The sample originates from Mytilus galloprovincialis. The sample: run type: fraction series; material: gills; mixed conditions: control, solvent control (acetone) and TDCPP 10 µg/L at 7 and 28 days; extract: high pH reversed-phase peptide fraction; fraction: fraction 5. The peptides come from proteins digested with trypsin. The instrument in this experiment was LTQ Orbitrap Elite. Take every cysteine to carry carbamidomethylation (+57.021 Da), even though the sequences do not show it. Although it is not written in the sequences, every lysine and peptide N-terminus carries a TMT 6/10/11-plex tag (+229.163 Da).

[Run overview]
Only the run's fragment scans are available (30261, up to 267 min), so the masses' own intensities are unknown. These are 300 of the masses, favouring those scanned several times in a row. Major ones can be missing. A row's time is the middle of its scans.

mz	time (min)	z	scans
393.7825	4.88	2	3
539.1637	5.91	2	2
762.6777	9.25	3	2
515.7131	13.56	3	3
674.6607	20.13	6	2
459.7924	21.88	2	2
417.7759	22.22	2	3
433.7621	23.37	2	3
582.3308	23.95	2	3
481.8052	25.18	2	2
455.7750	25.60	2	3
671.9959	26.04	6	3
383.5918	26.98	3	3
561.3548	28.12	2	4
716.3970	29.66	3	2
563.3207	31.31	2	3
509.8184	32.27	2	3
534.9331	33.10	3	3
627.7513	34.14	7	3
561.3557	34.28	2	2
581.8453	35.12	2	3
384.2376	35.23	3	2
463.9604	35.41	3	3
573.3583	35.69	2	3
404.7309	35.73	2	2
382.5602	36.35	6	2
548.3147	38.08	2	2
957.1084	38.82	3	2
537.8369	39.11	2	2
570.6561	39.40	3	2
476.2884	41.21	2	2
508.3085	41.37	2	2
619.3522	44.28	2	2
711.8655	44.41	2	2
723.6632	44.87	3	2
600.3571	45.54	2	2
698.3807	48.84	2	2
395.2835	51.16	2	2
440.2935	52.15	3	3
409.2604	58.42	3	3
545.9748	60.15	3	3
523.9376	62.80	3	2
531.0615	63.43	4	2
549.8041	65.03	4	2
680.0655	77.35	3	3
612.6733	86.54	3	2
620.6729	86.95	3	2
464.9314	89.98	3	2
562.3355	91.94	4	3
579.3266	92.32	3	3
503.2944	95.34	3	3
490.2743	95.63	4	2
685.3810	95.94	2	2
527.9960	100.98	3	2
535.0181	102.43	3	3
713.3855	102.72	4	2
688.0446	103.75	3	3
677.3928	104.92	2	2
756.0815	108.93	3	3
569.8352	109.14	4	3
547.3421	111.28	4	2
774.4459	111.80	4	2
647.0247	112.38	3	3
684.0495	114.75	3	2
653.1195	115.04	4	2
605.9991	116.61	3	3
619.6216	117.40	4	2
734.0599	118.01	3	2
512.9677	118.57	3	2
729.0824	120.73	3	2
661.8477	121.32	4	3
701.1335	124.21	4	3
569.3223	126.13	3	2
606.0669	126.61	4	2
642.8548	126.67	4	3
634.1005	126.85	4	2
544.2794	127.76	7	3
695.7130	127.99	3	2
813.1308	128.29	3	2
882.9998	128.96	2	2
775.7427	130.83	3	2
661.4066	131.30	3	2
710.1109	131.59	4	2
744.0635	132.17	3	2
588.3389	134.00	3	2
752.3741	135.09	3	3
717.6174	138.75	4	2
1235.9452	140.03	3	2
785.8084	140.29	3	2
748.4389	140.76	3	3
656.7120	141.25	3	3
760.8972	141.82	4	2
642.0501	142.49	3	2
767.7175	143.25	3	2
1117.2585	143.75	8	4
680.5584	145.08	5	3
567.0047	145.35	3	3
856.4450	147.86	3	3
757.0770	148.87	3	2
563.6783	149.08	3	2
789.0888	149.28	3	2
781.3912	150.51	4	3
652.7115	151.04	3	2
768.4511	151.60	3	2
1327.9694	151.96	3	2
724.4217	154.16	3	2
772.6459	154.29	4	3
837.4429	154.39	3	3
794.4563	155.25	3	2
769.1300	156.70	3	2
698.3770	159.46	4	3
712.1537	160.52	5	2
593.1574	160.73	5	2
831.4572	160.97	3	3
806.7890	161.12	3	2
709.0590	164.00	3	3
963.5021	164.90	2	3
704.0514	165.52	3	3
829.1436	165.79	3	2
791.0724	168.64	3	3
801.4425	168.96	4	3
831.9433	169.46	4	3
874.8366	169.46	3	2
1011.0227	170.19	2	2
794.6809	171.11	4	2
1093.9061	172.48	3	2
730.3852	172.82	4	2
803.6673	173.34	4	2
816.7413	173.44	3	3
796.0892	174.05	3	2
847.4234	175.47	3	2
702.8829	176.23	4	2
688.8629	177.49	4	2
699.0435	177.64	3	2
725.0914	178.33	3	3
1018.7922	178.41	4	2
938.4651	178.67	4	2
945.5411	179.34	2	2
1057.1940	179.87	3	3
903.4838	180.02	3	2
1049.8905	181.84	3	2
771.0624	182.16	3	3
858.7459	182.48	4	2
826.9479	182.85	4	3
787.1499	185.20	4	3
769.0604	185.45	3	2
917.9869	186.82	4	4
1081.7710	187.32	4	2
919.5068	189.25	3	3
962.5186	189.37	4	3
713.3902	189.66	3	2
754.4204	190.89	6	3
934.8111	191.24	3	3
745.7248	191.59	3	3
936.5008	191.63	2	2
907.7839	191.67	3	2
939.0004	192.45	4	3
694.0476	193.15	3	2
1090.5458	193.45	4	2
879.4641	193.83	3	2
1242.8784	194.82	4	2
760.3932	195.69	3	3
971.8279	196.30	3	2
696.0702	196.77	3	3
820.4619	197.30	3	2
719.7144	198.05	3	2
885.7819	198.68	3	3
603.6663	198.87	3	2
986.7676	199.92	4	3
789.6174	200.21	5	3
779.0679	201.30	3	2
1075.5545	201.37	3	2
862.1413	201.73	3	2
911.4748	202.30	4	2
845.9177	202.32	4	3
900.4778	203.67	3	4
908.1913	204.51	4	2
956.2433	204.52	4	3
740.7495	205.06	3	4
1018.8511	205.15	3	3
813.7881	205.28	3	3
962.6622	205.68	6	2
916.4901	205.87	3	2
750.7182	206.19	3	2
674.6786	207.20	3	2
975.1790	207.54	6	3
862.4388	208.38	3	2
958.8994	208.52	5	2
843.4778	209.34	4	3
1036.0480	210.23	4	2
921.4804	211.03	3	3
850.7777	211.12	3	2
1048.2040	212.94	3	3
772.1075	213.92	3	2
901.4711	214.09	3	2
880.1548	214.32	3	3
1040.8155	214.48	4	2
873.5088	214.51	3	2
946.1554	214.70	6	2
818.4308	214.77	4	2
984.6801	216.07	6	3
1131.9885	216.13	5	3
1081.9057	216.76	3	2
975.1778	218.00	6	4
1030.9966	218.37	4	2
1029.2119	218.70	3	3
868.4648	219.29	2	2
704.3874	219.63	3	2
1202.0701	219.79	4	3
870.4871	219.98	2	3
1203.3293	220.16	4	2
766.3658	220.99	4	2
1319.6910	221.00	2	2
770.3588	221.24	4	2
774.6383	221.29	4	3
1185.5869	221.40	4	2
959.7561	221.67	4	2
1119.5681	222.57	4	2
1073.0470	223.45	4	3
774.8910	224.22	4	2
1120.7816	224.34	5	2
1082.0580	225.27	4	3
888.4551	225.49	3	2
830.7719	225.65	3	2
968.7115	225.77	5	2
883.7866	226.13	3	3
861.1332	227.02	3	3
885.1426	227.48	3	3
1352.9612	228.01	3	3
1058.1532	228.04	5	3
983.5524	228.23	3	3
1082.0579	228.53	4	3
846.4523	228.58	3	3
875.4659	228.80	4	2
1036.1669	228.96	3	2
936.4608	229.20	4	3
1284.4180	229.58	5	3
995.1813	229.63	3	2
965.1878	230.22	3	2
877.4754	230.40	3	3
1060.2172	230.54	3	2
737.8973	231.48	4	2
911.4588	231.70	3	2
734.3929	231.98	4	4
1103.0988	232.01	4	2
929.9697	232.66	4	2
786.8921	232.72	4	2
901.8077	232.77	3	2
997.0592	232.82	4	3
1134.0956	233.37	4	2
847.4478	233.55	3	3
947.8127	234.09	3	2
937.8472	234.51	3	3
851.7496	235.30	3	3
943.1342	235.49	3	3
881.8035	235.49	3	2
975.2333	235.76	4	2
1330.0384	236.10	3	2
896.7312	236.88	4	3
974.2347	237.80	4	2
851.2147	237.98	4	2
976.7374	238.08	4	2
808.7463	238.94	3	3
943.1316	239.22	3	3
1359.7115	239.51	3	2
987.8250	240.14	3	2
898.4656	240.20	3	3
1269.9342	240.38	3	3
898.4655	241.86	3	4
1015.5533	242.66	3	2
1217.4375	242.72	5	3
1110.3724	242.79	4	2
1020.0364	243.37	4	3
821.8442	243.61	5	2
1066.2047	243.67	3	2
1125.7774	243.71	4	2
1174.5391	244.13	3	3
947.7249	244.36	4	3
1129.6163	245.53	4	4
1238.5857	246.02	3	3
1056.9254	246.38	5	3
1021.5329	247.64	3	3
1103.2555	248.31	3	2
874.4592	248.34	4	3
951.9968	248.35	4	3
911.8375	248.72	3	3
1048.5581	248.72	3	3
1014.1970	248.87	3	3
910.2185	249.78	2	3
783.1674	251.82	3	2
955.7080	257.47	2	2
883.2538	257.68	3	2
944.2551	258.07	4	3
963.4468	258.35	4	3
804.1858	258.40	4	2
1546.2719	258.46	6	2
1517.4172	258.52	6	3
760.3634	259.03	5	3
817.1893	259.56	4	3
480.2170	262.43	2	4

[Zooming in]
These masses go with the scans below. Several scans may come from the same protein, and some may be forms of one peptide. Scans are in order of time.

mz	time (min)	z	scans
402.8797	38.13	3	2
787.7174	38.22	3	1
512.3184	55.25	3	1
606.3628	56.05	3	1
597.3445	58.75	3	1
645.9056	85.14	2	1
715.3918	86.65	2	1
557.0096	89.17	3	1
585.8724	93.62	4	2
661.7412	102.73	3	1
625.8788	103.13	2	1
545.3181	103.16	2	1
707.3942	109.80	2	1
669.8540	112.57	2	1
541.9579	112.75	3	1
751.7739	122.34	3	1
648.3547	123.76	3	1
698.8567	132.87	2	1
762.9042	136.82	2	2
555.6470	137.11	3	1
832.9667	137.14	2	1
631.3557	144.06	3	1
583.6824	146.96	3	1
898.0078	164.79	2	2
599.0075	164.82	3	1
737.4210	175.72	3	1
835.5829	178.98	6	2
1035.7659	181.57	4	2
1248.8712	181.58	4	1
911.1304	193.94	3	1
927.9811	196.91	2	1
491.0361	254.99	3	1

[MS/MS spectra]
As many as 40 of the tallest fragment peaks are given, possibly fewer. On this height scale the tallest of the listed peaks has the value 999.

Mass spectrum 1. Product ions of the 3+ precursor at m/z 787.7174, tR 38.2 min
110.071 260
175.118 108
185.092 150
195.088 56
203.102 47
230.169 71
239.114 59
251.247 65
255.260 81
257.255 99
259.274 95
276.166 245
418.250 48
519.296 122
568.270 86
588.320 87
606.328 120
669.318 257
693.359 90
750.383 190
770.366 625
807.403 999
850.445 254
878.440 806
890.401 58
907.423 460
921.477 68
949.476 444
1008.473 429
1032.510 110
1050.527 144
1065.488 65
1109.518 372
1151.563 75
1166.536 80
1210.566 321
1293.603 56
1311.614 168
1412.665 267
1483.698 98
Rank 1: STTSSGGAATTTTTHTTYETR (0.99)
Source protein: Speriolin C-terminal domain-containing protein (MGAL_10B009954, A0A8B6BFZ5)
Labelled peaks: {"b7": 807.403, "b8": 878.440, "y6": 770.366, "y7": 907.423, "b9": 949.476, "y8": 1008.473, "y9": 1109.518, "y10": 1210.566, "y12": 1412.665, "immonium H": 110.071, "y5": 669.318, "a8": 850.445, "y2": 276.166, "b6": 750.383, "y11": 1311.614, "internal TT-H2O": 185.092, "b10": 1050.527, "b3": 519.296, "b4": 606.328, "b10-H2O": 1032.510, "y1": 175.118, "y13": 1483.698, "b5": 693.359, "b4-H2O": 588.320, "y4": 568.270, "b11": 1151.563, "intact tag": 230.169, "a9": 921.477, "internal TH": 239.114, "y7-NH3": 890.401, "y11-H2O": 1293.603, "b2": 418.250, "internal TT": 203.102}

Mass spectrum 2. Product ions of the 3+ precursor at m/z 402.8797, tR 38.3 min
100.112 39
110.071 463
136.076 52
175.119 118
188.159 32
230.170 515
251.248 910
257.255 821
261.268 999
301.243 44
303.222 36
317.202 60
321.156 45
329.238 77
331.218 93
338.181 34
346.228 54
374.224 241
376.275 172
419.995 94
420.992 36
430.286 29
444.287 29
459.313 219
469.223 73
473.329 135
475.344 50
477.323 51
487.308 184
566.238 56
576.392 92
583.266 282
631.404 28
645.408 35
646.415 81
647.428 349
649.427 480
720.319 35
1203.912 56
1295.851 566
Rank 1: SGIHNMYR (0.99)
Source protein: 60S ribosomal protein L18a (MGAL_10B061238, A0A8B6F3Z0)
Labelled peaks: {"intact tag": 230.170, "immonium H": 110.071, "y4": 583.266, "b2": 374.224, "a3": 459.313, "b3": 487.308, "y1": 175.119, "y3": 469.223, "b1": 317.202, "y4-NH3": 566.238, "a2": 346.228, "immonium Y": 136.076, "y2-NH3": 321.156, "y5": 720.319, "y2": 338.181}

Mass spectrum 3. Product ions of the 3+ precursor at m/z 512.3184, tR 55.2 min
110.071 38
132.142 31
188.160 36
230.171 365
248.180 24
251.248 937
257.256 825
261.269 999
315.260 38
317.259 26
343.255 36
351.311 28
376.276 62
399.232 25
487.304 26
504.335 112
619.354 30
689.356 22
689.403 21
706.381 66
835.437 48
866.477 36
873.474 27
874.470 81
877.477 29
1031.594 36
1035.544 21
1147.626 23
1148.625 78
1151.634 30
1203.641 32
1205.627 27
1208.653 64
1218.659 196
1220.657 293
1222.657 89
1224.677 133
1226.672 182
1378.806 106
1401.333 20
Rank 1: LKESDQK (0.90)
Source protein: 26S proteasome non-ATPase regulatory subunit 2 (MGAL_10B074769, A0A8B6HPY9)
Labelled peaks: {"intact tag": 230.171, "y2": 504.335, "y1": 376.276, "y5": 835.437, "a1": 315.260, "b1": 343.255, "y3": 619.354, "y2-NH3": 487.304}

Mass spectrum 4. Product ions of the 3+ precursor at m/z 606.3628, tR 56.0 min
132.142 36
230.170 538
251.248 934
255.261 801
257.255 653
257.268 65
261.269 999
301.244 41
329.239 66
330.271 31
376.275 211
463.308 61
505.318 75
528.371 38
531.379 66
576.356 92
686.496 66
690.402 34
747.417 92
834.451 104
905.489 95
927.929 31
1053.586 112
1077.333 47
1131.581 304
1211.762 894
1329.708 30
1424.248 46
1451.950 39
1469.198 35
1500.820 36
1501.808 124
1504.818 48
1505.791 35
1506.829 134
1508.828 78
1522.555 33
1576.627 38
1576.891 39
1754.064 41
Rank 1: VKPEASGNAEK (0.99)
Source protein: Uncharacterized protein (MGAL_10B005064, A0A8B6BUP0)
Labelled peaks: {"intact tag": 230.170, "y9": 1131.581, "y1": 376.275, "y6": 834.451, "y7": 905.489, "y5": 747.417, "y3": 576.356, "y2": 505.318, "b1": 329.239, "b2": 686.496, "a1": 301.244, "y4": 690.402}

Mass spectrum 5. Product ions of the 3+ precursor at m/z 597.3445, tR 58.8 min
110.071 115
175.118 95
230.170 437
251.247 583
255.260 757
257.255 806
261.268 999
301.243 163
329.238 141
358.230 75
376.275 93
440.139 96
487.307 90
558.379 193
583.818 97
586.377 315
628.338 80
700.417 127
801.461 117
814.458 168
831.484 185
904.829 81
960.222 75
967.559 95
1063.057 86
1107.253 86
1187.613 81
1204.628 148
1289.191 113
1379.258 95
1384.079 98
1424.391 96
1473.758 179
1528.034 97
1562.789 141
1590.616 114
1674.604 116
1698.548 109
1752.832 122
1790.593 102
Rank 1: VTGVNTASPDSKR (0.99)
Source protein: Ran-binding protein 3 (MGAL_10B011281, A0A8B6GXA0)
Labelled peaks: {"intact tag": 230.170, "b4": 586.377, "a4": 558.379, "y5": 831.484, "y5-NH3": 814.458, "a1": 301.243, "y9": 1204.628, "b1": 329.238, "b5": 700.417, "b6": 801.461, "y1": 175.118, "b3": 487.307, "y9-NH3": 1187.613}

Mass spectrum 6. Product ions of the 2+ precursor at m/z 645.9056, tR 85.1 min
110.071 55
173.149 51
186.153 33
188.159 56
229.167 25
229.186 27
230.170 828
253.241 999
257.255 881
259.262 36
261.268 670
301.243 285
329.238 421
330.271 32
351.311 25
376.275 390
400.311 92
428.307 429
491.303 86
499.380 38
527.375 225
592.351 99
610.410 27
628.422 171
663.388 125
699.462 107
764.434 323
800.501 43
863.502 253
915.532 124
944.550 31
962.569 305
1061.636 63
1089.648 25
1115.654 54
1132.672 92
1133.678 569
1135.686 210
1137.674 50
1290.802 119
Rank 1: VVVTATDK (0.99)
Source protein: Uncharacterized protein (MGAL_10B081996, A0A8B6C387)
Labelled peaks: {"intact tag": 230.170, "b2": 428.307, "b1": 329.238, "y1": 376.275, "y5": 764.434, "y7": 962.569, "a1": 301.243, "y6": 863.502, "b3": 527.375, "b4": 628.422, "y4": 663.388, "b7": 915.532, "precursor": 1290.802, "b5": 699.462, "y3": 592.351, "a2": 400.311, "y2": 491.303, "b6": 800.501, "a3": 499.380, "b4-H2O": 610.410}

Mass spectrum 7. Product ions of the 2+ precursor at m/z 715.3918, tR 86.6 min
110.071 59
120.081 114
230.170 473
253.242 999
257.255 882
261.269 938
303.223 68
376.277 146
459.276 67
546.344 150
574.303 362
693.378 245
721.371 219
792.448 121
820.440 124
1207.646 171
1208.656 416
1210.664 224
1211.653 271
Rank 1: TQDFVSM[+15.9949]K (0.99)
Source protein: alpha-L-fucosidase (MGAL_10B060485, A0A8B6HR56)
Labelled peaks: {"intact tag": 230.170, "b3": 574.303, "a4": 693.378, "b4": 721.371, "y3-CH4SO": 546.344, "y1": 376.277, "b5": 820.440, "a5": 792.448, "immonium F": 120.081, "a1": 303.223, "b2": 459.276}

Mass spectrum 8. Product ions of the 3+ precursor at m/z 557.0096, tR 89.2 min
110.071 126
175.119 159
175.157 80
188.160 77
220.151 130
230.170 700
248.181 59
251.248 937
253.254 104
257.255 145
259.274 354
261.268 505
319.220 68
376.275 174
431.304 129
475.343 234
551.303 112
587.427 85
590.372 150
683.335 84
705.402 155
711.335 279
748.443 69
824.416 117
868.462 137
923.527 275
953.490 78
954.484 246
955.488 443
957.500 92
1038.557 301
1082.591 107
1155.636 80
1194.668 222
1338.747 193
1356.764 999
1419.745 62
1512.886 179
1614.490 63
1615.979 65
Rank 1: KLTYDDVK (0.90)
Source protein: BRICHOS domain-containing protein (MGAL_10B026794, A0A8B6FMU1)
Labelled peaks: {"intact tag": 230.170, "y2": 475.343, "b6": 1194.668, "y1": 376.275, "y4": 705.402, "y3": 590.372, "y5": 868.462, "y7": 1082.591, "b1": 587.427}

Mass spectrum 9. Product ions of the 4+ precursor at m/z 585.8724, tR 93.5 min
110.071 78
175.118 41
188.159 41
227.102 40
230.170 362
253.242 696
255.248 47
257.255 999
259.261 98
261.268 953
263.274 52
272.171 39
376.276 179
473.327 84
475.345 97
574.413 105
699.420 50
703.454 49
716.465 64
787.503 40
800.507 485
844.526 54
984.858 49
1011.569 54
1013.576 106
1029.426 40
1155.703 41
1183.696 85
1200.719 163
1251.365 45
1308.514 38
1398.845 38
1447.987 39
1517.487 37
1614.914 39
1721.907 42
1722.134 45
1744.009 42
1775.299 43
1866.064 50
Rank 1: KEAGPLEKPEVVK (0.99)
Source protein: 40S ribosomal protein S15 (MGAL_10B062415, A0A8B6H0Q4)
Labelled peaks: {"y5": 800.507, "intact tag": 230.170, "y1": 376.276, "y3": 574.413, "y2": 475.345, "b7": 1183.696, "b2": 716.465, "b4": 844.526, "y4": 703.454, "b3": 787.503}

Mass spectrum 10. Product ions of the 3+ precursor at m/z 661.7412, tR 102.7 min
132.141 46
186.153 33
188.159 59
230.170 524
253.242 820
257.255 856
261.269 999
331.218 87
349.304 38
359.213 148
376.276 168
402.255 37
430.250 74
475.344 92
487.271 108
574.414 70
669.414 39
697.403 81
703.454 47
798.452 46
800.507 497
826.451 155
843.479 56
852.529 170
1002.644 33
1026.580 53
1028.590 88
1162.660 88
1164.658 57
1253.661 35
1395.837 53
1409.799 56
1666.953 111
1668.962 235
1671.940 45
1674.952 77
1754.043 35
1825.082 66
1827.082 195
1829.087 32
Compared with scan 9, this peptide measures about 357.26 Da lighter. The peaks in common include scan 9's y1, y2, y3, y4 and y5. Moved by the same mass: scan 9's b2 to 359.213 (b1 here), b3 to 430.250 (b2 here), b4 to 487.271 (b3 here), b7 to 826.451 (b6 here).
Rank 1: EAGPLEKPEVVK (0.99)
Source protein: 40S ribosomal protein S15 (MGAL_10B062415, A0A8B6H0Q4)
Labelled peaks: {"intact tag": 230.170, "y5": 800.507, "y1": 376.276, "b6": 826.451, "b1": 359.213, "b3": 487.271, "y2": 475.344, "a1": 331.218, "b5": 697.403, "b2": 430.250, "y3": 574.414, "b9": 1409.799, "y4": 703.454, "a6": 798.452, "a5": 669.414, "a2": 402.255}

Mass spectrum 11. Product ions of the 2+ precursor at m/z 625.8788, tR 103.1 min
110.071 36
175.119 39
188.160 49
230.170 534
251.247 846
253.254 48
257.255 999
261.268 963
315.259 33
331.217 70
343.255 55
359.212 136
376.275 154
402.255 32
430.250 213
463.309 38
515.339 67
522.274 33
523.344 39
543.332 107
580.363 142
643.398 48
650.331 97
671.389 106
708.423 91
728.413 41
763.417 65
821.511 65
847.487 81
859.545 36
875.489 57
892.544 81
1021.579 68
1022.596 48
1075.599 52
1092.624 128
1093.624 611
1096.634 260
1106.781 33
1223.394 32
Rank 1: EALQGFK (0.99)
Source protein: U1 small nuclear ribonucleoprotein A (MGAL_10B086319, A0A8B6CJM7)
Labelled peaks: {"intact tag": 230.170, "b2": 430.250, "y1": 376.275, "y3": 580.363, "b1": 359.212, "b3": 543.332, "b4": 671.389, "y4": 708.423, "a6": 847.487, "y6": 892.544, "a1": 331.217, "a3": 515.339, "y5": 821.511, "b6": 875.489, "a4": 643.398, "b5": 728.413, "y2": 523.344, "a2": 402.255}

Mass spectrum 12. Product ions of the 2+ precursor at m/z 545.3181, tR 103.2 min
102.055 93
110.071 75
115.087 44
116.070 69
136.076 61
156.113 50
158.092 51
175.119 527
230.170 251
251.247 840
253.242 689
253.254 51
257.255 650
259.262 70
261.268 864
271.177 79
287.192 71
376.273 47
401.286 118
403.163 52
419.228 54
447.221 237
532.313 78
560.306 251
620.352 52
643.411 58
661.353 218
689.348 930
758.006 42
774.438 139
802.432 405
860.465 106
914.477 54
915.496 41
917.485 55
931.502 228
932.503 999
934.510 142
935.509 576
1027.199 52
Rank 1: GCLELIR (0.80)
Source protein: C-1-tetrahydrofolate synthase, cytoplasmic (MGAL_10B025990, A0A8B6GBK5), if the peptide is right
Labelled peaks: {"b4": 689.348, "y1": 175.119, "b5": 802.432, "intact tag": 230.170, "b3": 560.306, "b2": 447.221, "a4": 661.353, "a5": 774.438, "y3": 401.286, "immonium E": 102.055, "y2-NH3": 271.177, "a3": 532.313, "b1": 287.192, "y5": 643.411, "a2": 419.228, "internal CLE": 403.163, "y1-NH3": 158.092}

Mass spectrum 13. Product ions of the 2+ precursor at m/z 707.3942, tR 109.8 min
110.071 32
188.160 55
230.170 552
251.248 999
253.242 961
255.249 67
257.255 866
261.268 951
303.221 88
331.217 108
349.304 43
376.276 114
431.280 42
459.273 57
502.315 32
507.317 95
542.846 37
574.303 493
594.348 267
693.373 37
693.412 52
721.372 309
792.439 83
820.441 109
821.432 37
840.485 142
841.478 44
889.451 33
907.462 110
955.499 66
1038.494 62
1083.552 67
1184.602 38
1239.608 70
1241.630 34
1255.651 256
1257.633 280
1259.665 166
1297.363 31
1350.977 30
Against scan 7, the neutral mass is about 16.00 Da lighter. Shared peaks include that scan's b2, b3, b4, b5 and y1.
Rank 1: TQDFVSMK (0.99)
Source protein: alpha-L-fucosidase (MGAL_10B060485, A0A8B6HR56)
Labelled peaks: {"intact tag": 230.170, "b3": 574.303, "b4": 721.372, "y3": 594.348, "y5": 840.485, "y1": 376.276, "b6": 907.462, "b5": 820.441, "b1": 331.217, "y2": 507.317, "a1": 303.221, "y7": 1083.552, "y6": 955.499, "b2": 459.273, "y4": 693.412, "a2": 431.280, "a4": 693.373, "b6-H2O": 889.451}

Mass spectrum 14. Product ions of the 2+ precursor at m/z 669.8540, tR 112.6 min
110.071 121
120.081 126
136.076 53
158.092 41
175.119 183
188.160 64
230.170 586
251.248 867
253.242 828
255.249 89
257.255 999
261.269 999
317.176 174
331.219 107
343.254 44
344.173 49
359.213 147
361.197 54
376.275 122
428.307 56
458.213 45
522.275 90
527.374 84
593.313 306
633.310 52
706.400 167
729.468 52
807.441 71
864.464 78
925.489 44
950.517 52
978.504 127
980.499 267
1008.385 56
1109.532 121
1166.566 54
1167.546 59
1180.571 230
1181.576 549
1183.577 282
Rank 1: EYALTGNWR (0.99)
Source protein: Deoxyribose-phosphate aldolase (MGAL_10B078302, A0A8B6D0R4)
Labelled peaks: {"intact tag": 230.170, "b3": 593.313, "y8": 980.499, "y1": 175.119, "b4": 706.400, "b1": 359.213, "b7": 978.504, "a1": 331.219, "b2": 522.275, "b6": 864.464, "b5": 807.441, "y2": 361.197, "immonium Y": 136.076, "y5": 633.310, "a7": 950.517, "y2-NH3": 344.173, "y3-NH3": 458.213, "y1-NH3": 158.092}

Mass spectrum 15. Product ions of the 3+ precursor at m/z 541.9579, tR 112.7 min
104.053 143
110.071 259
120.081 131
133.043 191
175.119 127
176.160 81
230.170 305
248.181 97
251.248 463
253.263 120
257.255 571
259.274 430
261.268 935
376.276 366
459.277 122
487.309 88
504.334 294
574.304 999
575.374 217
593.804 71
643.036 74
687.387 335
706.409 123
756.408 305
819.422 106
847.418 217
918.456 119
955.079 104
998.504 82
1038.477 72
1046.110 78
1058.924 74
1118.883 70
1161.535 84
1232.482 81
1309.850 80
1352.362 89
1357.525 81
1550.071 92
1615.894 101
Rank 1: SAADLCAMAQK (0.99)
Source protein: SCP domain-containing protein (MGAL_10B029064, A0A8B6EJQ6)
Labelled peaks: {"b4": 574.304, "y1": 376.276, "b5": 687.387, "intact tag": 230.170, "y2": 504.334, "y3": 575.374, "b6": 847.418, "immonium C(cam)": 133.043, "immonium M": 104.053, "y4": 706.409, "b3": 459.277, "b7": 918.456, "a6": 819.422, "y2-NH3": 487.309}

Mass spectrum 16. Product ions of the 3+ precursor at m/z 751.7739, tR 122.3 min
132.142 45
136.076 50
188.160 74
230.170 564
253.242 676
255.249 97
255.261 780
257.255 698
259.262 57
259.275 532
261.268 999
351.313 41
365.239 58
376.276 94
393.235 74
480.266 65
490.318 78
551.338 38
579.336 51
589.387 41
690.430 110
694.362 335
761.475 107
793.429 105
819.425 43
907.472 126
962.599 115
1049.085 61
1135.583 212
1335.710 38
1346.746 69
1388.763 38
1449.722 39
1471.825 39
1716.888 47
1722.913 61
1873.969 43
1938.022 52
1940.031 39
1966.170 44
Rank 1: YSVDVNLDKATVNK (0.99)
Source protein: 60S ribosomal protein L27 (MGAL_10B017705, A0A8B6CM15)
Labelled peaks: {"intact tag": 230.170, "b4": 694.362, "b8": 1135.583, "b6": 907.472, "y4": 690.430, "y5": 761.475, "b5": 793.429, "y1": 376.276, "y2": 490.318, "b1": 393.235, "b2": 480.266, "a1": 365.239, "b3": 579.336, "immonium Y": 136.076, "y3": 589.387, "a3": 551.338}

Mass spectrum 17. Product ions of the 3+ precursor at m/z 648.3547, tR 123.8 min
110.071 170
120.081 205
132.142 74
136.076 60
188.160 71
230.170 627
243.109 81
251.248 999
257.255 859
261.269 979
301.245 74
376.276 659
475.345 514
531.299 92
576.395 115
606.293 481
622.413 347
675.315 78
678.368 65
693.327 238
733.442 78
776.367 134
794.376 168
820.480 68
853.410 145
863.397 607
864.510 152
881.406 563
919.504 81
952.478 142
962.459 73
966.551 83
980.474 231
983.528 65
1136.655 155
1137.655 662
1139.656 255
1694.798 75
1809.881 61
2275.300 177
Rank 1: SSSDSTSVVNQFVK (0.99)
Source protein: Cullin-associated NEDD8-dissociated protein 1 (MGAL_10B048999, A0A8B6GZC3)
Labelled peaks: {"y1": 376.276, "intact tag": 230.170, "b7-H2O": 863.397, "b7": 881.406, "y2": 475.345, "b4": 606.293, "y3": 622.413, "b5": 693.327, "b8": 980.474, "immonium F": 120.081, "b6": 794.376, "y5": 864.510, "a7": 853.410, "a8": 952.478, "b6-H2O": 776.367, "internal NQ": 243.109, "b5-H2O": 675.315, "y4-NH3": 733.442, "b8-H2O": 962.459}

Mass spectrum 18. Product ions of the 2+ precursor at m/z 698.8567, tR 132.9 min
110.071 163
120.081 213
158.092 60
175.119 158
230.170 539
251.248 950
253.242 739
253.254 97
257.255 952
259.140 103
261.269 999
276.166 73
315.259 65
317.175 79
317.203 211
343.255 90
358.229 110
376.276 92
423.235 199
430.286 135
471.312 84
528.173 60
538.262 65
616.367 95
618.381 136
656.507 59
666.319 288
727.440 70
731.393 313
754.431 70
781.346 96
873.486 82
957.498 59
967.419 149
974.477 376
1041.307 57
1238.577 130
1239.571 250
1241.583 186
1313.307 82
Rank 1: SIWDQDFTR (0.99)
Source protein: VWFA domain-containing protein (MGAL_10B022717, A0A8B6CQI1)
Labelled peaks: {"intact tag": 230.170, "b6": 974.477, "b4": 731.393, "y5": 666.319, "immonium F": 120.081, "b1": 317.203, "y3": 423.235, "y1": 175.119, "y7": 967.419, "b2": 430.286, "y2-NH3": 259.140, "y6": 781.346, "b3": 616.367, "y2": 276.166, "y4": 538.262, "y1-NH3": 158.092}

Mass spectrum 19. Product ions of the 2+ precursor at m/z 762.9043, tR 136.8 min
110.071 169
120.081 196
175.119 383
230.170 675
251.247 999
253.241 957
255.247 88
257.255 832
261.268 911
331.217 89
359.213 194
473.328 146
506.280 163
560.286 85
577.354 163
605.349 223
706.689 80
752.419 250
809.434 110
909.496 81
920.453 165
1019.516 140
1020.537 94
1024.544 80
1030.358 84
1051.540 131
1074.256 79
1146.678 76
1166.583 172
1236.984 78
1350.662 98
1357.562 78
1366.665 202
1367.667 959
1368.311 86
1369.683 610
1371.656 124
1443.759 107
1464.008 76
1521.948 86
Rank 1: EFVFGQNLADR (0.99)
Source protein: Ran-binding protein 3 (MGAL_10B011281, A0A8B6GXA0)
Labelled peaks: {"intact tag": 230.170, "y1": 175.119, "b4": 752.419, "b3": 605.349, "immonium F": 120.081, "b1": 359.213, "y10": 1166.583, "y8": 920.453, "b2": 506.280, "a3": 577.354, "y9": 1019.516, "b7": 1051.540, "b5": 809.434, "a1": 331.217}

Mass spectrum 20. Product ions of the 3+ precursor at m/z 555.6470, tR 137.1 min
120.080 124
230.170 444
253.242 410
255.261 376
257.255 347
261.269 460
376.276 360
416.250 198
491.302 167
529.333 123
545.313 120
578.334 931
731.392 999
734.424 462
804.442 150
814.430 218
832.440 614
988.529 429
Rank 1: WISDTVGVSDK (0.99)
Source protein: Periplasmic divalent cation tolerance protein (MGAL_10B025491, A0A8B6HSX7)
Labelled peaks: {"b4": 731.392, "y3": 578.334, "b5": 832.440, "y5": 734.424, "intact tag": 230.170, "b7": 988.529, "y1": 376.276, "b5-H2O": 814.430, "b1": 416.250, "y2": 491.302, "a5": 804.442, "b2": 529.333}

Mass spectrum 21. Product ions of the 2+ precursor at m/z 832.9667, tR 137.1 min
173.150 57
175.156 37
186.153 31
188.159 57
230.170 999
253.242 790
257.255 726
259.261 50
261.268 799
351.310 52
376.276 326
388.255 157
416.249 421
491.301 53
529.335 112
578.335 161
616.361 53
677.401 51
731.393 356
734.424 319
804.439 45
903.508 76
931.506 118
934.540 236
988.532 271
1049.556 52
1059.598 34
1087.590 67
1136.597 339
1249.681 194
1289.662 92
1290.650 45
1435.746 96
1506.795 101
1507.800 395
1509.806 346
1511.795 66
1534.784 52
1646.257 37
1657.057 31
Same neutral mass as scan 20, in a different charge state and at about the same time. Shared peaks include that scan's b1, b2, b4, b7, y1, y2, y3 and y5.
Rank 1: WISDTVGVSDK (0.99)
Source protein: Periplasmic divalent cation tolerance protein (MGAL_10B025491, A0A8B6HSX7)
Labelled peaks: {"intact tag": 230.170, "b1": 416.249, "b4": 731.393, "y9": 1136.597, "y1": 376.276, "y5": 734.424, "b7": 988.532, "y7": 934.540, "y10": 1249.681, "y3": 578.335, "a1": 388.255, "b6": 931.506, "b2": 529.335, "b10": 1289.662, "a6": 903.508, "b8": 1087.590, "b3": 616.361, "y2": 491.301, "y8": 1049.556, "y4": 677.401, "a8": 1059.598}

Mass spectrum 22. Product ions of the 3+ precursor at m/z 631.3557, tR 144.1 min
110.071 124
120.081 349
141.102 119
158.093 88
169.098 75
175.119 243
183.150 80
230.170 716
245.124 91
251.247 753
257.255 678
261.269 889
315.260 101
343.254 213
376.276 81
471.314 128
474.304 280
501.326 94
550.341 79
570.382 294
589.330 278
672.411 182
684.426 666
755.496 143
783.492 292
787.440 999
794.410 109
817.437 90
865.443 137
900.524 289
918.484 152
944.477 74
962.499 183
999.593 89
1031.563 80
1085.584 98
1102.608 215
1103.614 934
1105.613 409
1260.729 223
Rank 1: LAGVNVFPAEDSSK (0.99)
Source protein: Cancer susceptibility candidate protein 1 (MGAL_10B002333, A0A8B6E1P8)
Labelled peaks: {"intact tag": 230.170, "b5": 684.426, "immonium F": 120.081, "b4": 570.382, "b6": 783.492, "b1": 343.254, "y7": 962.499, "a6": 755.496, "y6": 865.443, "b3": 471.314, "y5": 794.410, "a1": 315.260, "y1": 376.276, "y3": 550.341}

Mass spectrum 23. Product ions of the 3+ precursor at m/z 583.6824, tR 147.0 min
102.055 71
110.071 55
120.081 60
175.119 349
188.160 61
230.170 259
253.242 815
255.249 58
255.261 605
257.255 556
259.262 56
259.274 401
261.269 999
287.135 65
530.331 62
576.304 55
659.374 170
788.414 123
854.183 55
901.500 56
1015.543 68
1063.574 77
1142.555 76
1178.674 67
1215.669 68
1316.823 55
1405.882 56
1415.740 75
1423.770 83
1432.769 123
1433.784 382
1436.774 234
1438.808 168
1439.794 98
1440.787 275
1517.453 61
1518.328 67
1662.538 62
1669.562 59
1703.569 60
Rank 1: FKNIEELIER (0.90)
Source protein: aldehyde dehydrogenase (NAD(+)) (MGAL_10B044664, A0A8B6CHV9)
Labelled peaks: {"y1": 175.119, "intact tag": 230.170, "y5": 659.374, "y6": 788.414, "immonium E": 102.055, "y8": 1015.543, "y2-NH3": 287.135, "y4": 530.331, "immonium F": 120.081, "y7": 901.500}

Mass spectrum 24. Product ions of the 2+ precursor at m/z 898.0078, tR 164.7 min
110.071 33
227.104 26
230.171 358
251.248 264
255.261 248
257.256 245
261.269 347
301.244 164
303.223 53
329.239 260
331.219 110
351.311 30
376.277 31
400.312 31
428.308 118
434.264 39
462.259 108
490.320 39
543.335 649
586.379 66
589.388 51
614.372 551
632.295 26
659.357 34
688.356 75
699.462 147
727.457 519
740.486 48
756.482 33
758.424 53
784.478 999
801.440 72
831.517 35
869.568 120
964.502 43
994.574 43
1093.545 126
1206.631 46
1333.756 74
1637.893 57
Rank 1: TMPELYEIVNK (0.90)
Source protein: alpha-L-fucosidase (MGAL_10B060485, A0A8B6HR56)
Labelled peaks: {"intact tag": 230.171, "b7": 1093.545, "b1": 331.219, "b2": 462.259, "b4": 688.356, "y9": 1333.756, "b5": 801.440, "a1": 303.223, "y3": 589.388, "b8": 1206.631, "y6": 994.574, "b6": 964.502, "a2": 434.264, "y2": 490.320, "y5": 831.517, "y1": 376.277}

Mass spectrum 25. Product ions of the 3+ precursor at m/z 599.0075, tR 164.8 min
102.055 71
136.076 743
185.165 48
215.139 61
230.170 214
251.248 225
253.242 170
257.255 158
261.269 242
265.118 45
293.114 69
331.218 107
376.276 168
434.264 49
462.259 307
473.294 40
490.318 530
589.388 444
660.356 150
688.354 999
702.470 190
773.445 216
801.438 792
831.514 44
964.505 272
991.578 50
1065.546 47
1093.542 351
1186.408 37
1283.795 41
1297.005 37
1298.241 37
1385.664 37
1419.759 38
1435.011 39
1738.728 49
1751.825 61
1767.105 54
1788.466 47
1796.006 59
The same neutral mass as scan 24, at another charge and at about the same time. Shared peaks include that scan's b4, b5, b6, b7, y1, y2, y3 and y5.
Rank 1: TMPELYEIVNK (0.98)
Source protein: alpha-L-fucosidase (MGAL_10B060485, A0A8B6HR56)
Labelled peaks: {"b4": 688.354, "b5": 801.438, "immonium Y": 136.076, "y2": 490.318, "y3": 589.388, "b7": 1093.542, "b2": 462.259, "b6": 964.505, "a5": 773.445, "intact tag": 230.170, "y4": 702.470, "y1": 376.276, "a4": 660.356, "b1": 331.218, "immonium E": 102.055, "internal YE": 293.114, "a2": 434.264, "a7": 1065.546, "internal YE-CO": 265.118, "y5": 831.514, "y2-NH3": 473.294}

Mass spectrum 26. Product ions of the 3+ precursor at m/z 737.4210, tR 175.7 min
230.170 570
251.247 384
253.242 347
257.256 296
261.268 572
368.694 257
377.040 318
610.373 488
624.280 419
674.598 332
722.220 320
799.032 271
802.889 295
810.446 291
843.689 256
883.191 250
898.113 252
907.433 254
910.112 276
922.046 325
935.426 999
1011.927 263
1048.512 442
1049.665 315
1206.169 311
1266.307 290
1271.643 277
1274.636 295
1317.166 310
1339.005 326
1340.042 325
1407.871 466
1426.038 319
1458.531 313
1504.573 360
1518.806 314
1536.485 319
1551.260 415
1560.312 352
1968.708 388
Rank 1: YDEPSNIIVLQVAYK (0.90)
Source protein: Uncharacterized protein (MGAL_10B081996, A0A8B6C387)
Labelled peaks: {"b6": 935.426, "intact tag": 230.170, "y3": 610.373, "b7": 1048.512, "y7": 1049.665, "a6": 907.433}

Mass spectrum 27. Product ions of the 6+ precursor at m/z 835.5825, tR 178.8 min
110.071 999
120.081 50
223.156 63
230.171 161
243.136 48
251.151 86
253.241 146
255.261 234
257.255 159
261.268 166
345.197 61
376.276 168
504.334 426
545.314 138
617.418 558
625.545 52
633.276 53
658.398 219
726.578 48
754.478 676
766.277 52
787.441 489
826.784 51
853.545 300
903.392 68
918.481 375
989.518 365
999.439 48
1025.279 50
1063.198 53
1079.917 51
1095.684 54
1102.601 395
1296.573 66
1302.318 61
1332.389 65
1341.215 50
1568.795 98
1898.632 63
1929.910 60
Rank 1: DSILEMALHVNDHDEM[+15.9949]IIHADAEHLELGCASNSEIVHLQK (0.90)
Source protein: Putative C1q domain containing protein MgC1q6 (MgC1q6, F0V443)
Labelled peaks: {"immonium H": 110.071, "y4": 754.478, "y3": 617.418, "b5": 787.441, "y2": 504.334, "b8": 1102.601, "b6": 918.481, "b7": 989.518, "y5": 853.545, "b4": 658.398, "y1": 376.276, "intact tag": 230.171, "b3": 545.314, "internal LH": 251.151, "internal LH-CO": 223.156, "b1": 345.197, "internal LE": 243.136}

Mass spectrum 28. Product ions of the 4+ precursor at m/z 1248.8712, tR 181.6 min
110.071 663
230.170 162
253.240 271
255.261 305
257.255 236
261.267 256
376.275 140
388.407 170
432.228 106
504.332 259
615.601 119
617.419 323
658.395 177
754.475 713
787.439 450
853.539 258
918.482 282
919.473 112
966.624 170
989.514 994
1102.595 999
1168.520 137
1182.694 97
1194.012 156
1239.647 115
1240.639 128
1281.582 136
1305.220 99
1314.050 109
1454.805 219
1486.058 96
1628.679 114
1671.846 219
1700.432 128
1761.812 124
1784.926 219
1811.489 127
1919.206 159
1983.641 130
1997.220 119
Relative to scan 27, this peptide measures about 16.00 Da lighter. Shared peaks include scan 27's b6, b7, b8, y1, y2, y3, y4 and y5.
Rank 1: DSILEMALHVNDHDEMIIHADAEHLELGCASNSEIVHLQK (0.90)
Source protein: Putative C1q domain containing protein MgC1q6 (MgC1q6, F0V443)
Labelled peaks: {"b8": 1102.595, "b7": 989.514, "y4": 754.475, "immonium H": 110.071, "b5": 787.439, "y3": 617.419, "b6": 918.482, "y2": 504.332, "y5": 853.539, "y14": 1784.926, "y11": 1454.805, "y13": 1671.846, "b4": 658.395, "y6": 966.624, "intact tag": 230.170, "y1": 376.275, "b9": 1239.647, "b2": 432.228, "y8": 1182.694}

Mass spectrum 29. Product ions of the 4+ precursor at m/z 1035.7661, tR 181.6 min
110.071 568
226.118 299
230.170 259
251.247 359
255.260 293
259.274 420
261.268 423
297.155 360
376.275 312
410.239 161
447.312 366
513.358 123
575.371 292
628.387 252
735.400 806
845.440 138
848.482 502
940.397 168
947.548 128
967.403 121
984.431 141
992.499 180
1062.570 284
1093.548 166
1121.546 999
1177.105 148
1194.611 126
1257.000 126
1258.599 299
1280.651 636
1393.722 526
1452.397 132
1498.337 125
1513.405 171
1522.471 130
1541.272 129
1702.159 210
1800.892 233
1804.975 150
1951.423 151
Rank 1: AIVDCGFEHPSEVQHECIPQAILSMDVLCQAK (0.90)
Source protein: RNA helicase (MGAL_10B028600, A0A8B6HFM6)
Labelled peaks: {"b8": 1121.546, "y4": 735.400, "y9": 1280.651, "immonium H": 110.071, "y10": 1393.722, "y5": 848.482, "y2": 447.312, "internal PQA": 297.155, "y1": 376.275, "b9": 1258.599, "internal PQ": 226.118, "y3": 575.371, "y7": 1062.570, "intact tag": 230.170, "b4": 628.387, "b7": 992.499, "a8": 1093.548, "internal IPQA": 410.239, "b6": 845.440, "y6": 947.548, "b3": 513.358}

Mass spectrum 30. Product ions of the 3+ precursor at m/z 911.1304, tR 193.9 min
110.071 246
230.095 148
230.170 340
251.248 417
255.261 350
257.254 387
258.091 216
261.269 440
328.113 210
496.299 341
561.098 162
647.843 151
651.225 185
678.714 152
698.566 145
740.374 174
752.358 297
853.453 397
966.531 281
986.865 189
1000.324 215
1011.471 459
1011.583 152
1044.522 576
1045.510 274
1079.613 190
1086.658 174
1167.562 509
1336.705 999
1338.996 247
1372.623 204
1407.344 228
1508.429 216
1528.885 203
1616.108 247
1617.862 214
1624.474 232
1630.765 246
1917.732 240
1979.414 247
Rank 1: SFQCTTGVGLDPCILLEDAIHR (0.90)
Source protein: Phosphotransferase (MGAL_10B045556, A0A8B6HFQ5)
Labelled peaks: {"y11": 1336.705, "b9": 1167.562, "b7": 1011.471, "y7": 853.453, "y4": 496.299, "intact tag": 230.170, "b4": 752.358, "y8": 966.531, "immonium H": 110.071, "y9": 1079.613, "y6": 740.374}

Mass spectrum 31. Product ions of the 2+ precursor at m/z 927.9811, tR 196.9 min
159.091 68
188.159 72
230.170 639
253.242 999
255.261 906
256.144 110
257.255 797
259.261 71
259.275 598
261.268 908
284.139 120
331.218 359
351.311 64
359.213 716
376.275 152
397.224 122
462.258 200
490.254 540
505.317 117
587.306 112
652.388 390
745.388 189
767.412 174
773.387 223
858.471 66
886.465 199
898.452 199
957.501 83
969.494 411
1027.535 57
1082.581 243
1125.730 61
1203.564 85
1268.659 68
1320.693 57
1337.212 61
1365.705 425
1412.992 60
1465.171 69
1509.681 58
Rank 1: EMPWLAMDFEK (0.99)
Source protein: protein-disulfide reductase (MGAL_10B069306, A0A8B6C4N8)
Labelled peaks: {"b1": 359.213, "intact tag": 230.170, "b2": 490.254, "y9": 1365.705, "y6": 969.494, "y3": 652.388, "a1": 331.218, "y7": 1082.581, "b4": 773.387, "a2": 462.258, "y5": 898.452, "b5": 886.465, "a4": 745.388, "y4": 767.412, "y1": 376.275, "internal PWL": 397.224, "internal PW": 284.139, "y2": 505.317, "b3": 587.306, "internal PW-CO": 256.144, "b8": 1203.564, "b6": 957.501, "immonium W": 159.091, "y8": 1268.659, "a5": 858.471}

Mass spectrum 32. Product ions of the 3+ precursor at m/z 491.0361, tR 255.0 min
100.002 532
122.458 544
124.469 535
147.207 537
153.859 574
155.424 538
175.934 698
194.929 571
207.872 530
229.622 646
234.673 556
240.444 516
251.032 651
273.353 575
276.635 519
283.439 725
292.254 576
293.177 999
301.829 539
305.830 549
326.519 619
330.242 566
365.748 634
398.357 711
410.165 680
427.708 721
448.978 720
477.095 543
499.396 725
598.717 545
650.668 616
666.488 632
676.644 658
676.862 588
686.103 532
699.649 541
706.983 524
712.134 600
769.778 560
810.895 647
Rank 1: no peptide assigned

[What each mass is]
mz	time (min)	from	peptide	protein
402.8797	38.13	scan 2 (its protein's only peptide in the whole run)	SGIHNMYR	60S ribosomal protein L18a (A0A8B6F3Z0) (rests on one peptide)
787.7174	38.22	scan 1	STTSSGGAATTTTTHTTYETR	Speriolin C-terminal domain-containing protein (A0A8B6BFZ5)
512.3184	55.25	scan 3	LKESDQK	26S proteasome non-ATPase regulatory subunit 2 (A0A8B6HPY9)
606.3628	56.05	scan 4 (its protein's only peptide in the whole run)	VKPEASGNAEK	Uncharacterized protein (A0A8B6BUP0) (rests on one peptide)
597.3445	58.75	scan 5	VTGVNTASPDSKR	Ran-binding protein 3 (A0A8B6GXA0)
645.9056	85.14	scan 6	VVVTATDK	Uncharacterized protein (A0A8B6C387)
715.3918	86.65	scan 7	TQDFVSM[+15.9949]K	alpha-L-fucosidase (A0A8B6HR56)
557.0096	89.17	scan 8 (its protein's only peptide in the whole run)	KLTYDDVK	BRICHOS domain-containing protein (A0A8B6FMU1) (rests on one peptide)
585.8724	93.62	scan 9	KEAGPLEKPEVVK	40S ribosomal protein S15 (A0A8B6H0Q4)
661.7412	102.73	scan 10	EAGPLEKPEVVK	40S ribosomal protein S15 (A0A8B6H0Q4)
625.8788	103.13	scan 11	EALQGFK	U1 small nuclear ribonucleoprotein A (A0A8B6CJM7)
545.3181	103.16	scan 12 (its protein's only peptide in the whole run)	GCLELIR (uncertain)	C-1-tetrahydrofolate synthase, cytoplasmic (A0A8B6GBK5), if the peptide is right (rests on one peptide)
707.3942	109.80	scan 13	TQDFVSMK	alpha-L-fucosidase (A0A8B6HR56)
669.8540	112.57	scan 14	EYALTGNWR	Deoxyribose-phosphate aldolase (A0A8B6D0R4)
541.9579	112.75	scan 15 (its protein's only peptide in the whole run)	SAADLCAMAQK	SCP domain-containing protein (A0A8B6EJQ6) (rests on one peptide)
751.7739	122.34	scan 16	YSVDVNLDKATVNK	60S ribosomal protein L27 (A0A8B6CM15)
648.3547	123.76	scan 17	SSSDSTSVVNQFVK	Cullin-associated NEDD8-dissociated protein 1 (A0A8B6GZC3)
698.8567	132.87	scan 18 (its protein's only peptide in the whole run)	SIWDQDFTR	VWFA domain-containing protein (A0A8B6CQI1) (rests on one peptide)
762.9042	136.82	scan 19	EFVFGQNLADR	Ran-binding protein 3 (A0A8B6GXA0)
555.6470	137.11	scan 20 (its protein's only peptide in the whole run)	WISDTVGVSDK	Periplasmic divalent cation tolerance protein (A0A8B6HSX7) (rests on one peptide)
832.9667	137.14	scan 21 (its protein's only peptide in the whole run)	WISDTVGVSDK	Periplasmic divalent cation tolerance protein (A0A8B6HSX7) (rests on one peptide)
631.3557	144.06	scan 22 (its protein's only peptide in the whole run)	LAGVNVFPAEDSSK	Cancer susceptibility candidate protein 1 (A0A8B6E1P8) (rests on one peptide)
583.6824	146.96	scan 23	FKNIEELIER	aldehyde dehydrogenase (NAD(+)) (A0A8B6CHV9)
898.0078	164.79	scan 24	TMPELYEIVNK	alpha-L-fucosidase (A0A8B6HR56)
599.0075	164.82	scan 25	TMPELYEIVNK	alpha-L-fucosidase (A0A8B6HR56)
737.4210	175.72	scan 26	YDEPSNIIVLQVAYK	Uncharacterized protein (A0A8B6C387)
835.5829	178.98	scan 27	DSILEMALHVNDHDEM[+15.9949]IIHADAEHLELGCASNSEIVHLQK	MgC1q6
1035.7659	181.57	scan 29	AIVDCGFEHPSEVQHECIPQAILSMDVLCQAK	RNA helicase (A0A8B6HFM6)
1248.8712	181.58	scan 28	DSILEMALHVNDHDEMIIHADAEHLELGCASNSEIVHLQK	MgC1q6
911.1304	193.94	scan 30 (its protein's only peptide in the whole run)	SFQCTTGVGLDPCILLEDAIHR	Phosphotransferase (A0A8B6HFQ5) (rests on one peptide)
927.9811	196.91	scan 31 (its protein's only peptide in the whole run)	EMPWLAMDFEK	protein-disulfide reductase (A0A8B6C4N8) (rests on one peptide)
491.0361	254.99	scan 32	unknown	-

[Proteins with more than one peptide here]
- Scans 5 and 19: 2 peptides of Ran-binding protein 3 (MGAL_10B011281, A0A8B6GXA0). These scans cover residues 195-207 and 215-225 of its 475 residues.
- Scans 6 and 26: 2 peptides of Uncharacterized protein (MGAL_10B081996, A0A8B6C387). These scans cover residues 451-458 and 539-553 of its 900 residues.
- Scans 7, 13, 24 and 25: 2 peptides of alpha-L-fucosidase (MGAL_10B060485, A0A8B6HR56). These scans cover residues 447-465 of its 631 residues.
- Scans 9 and 10: 2 peptides of 40S ribosomal protein S15 (MGAL_10B062415, A0A8B6H0Q4). These scans cover residues 70-82 of its 150 residues.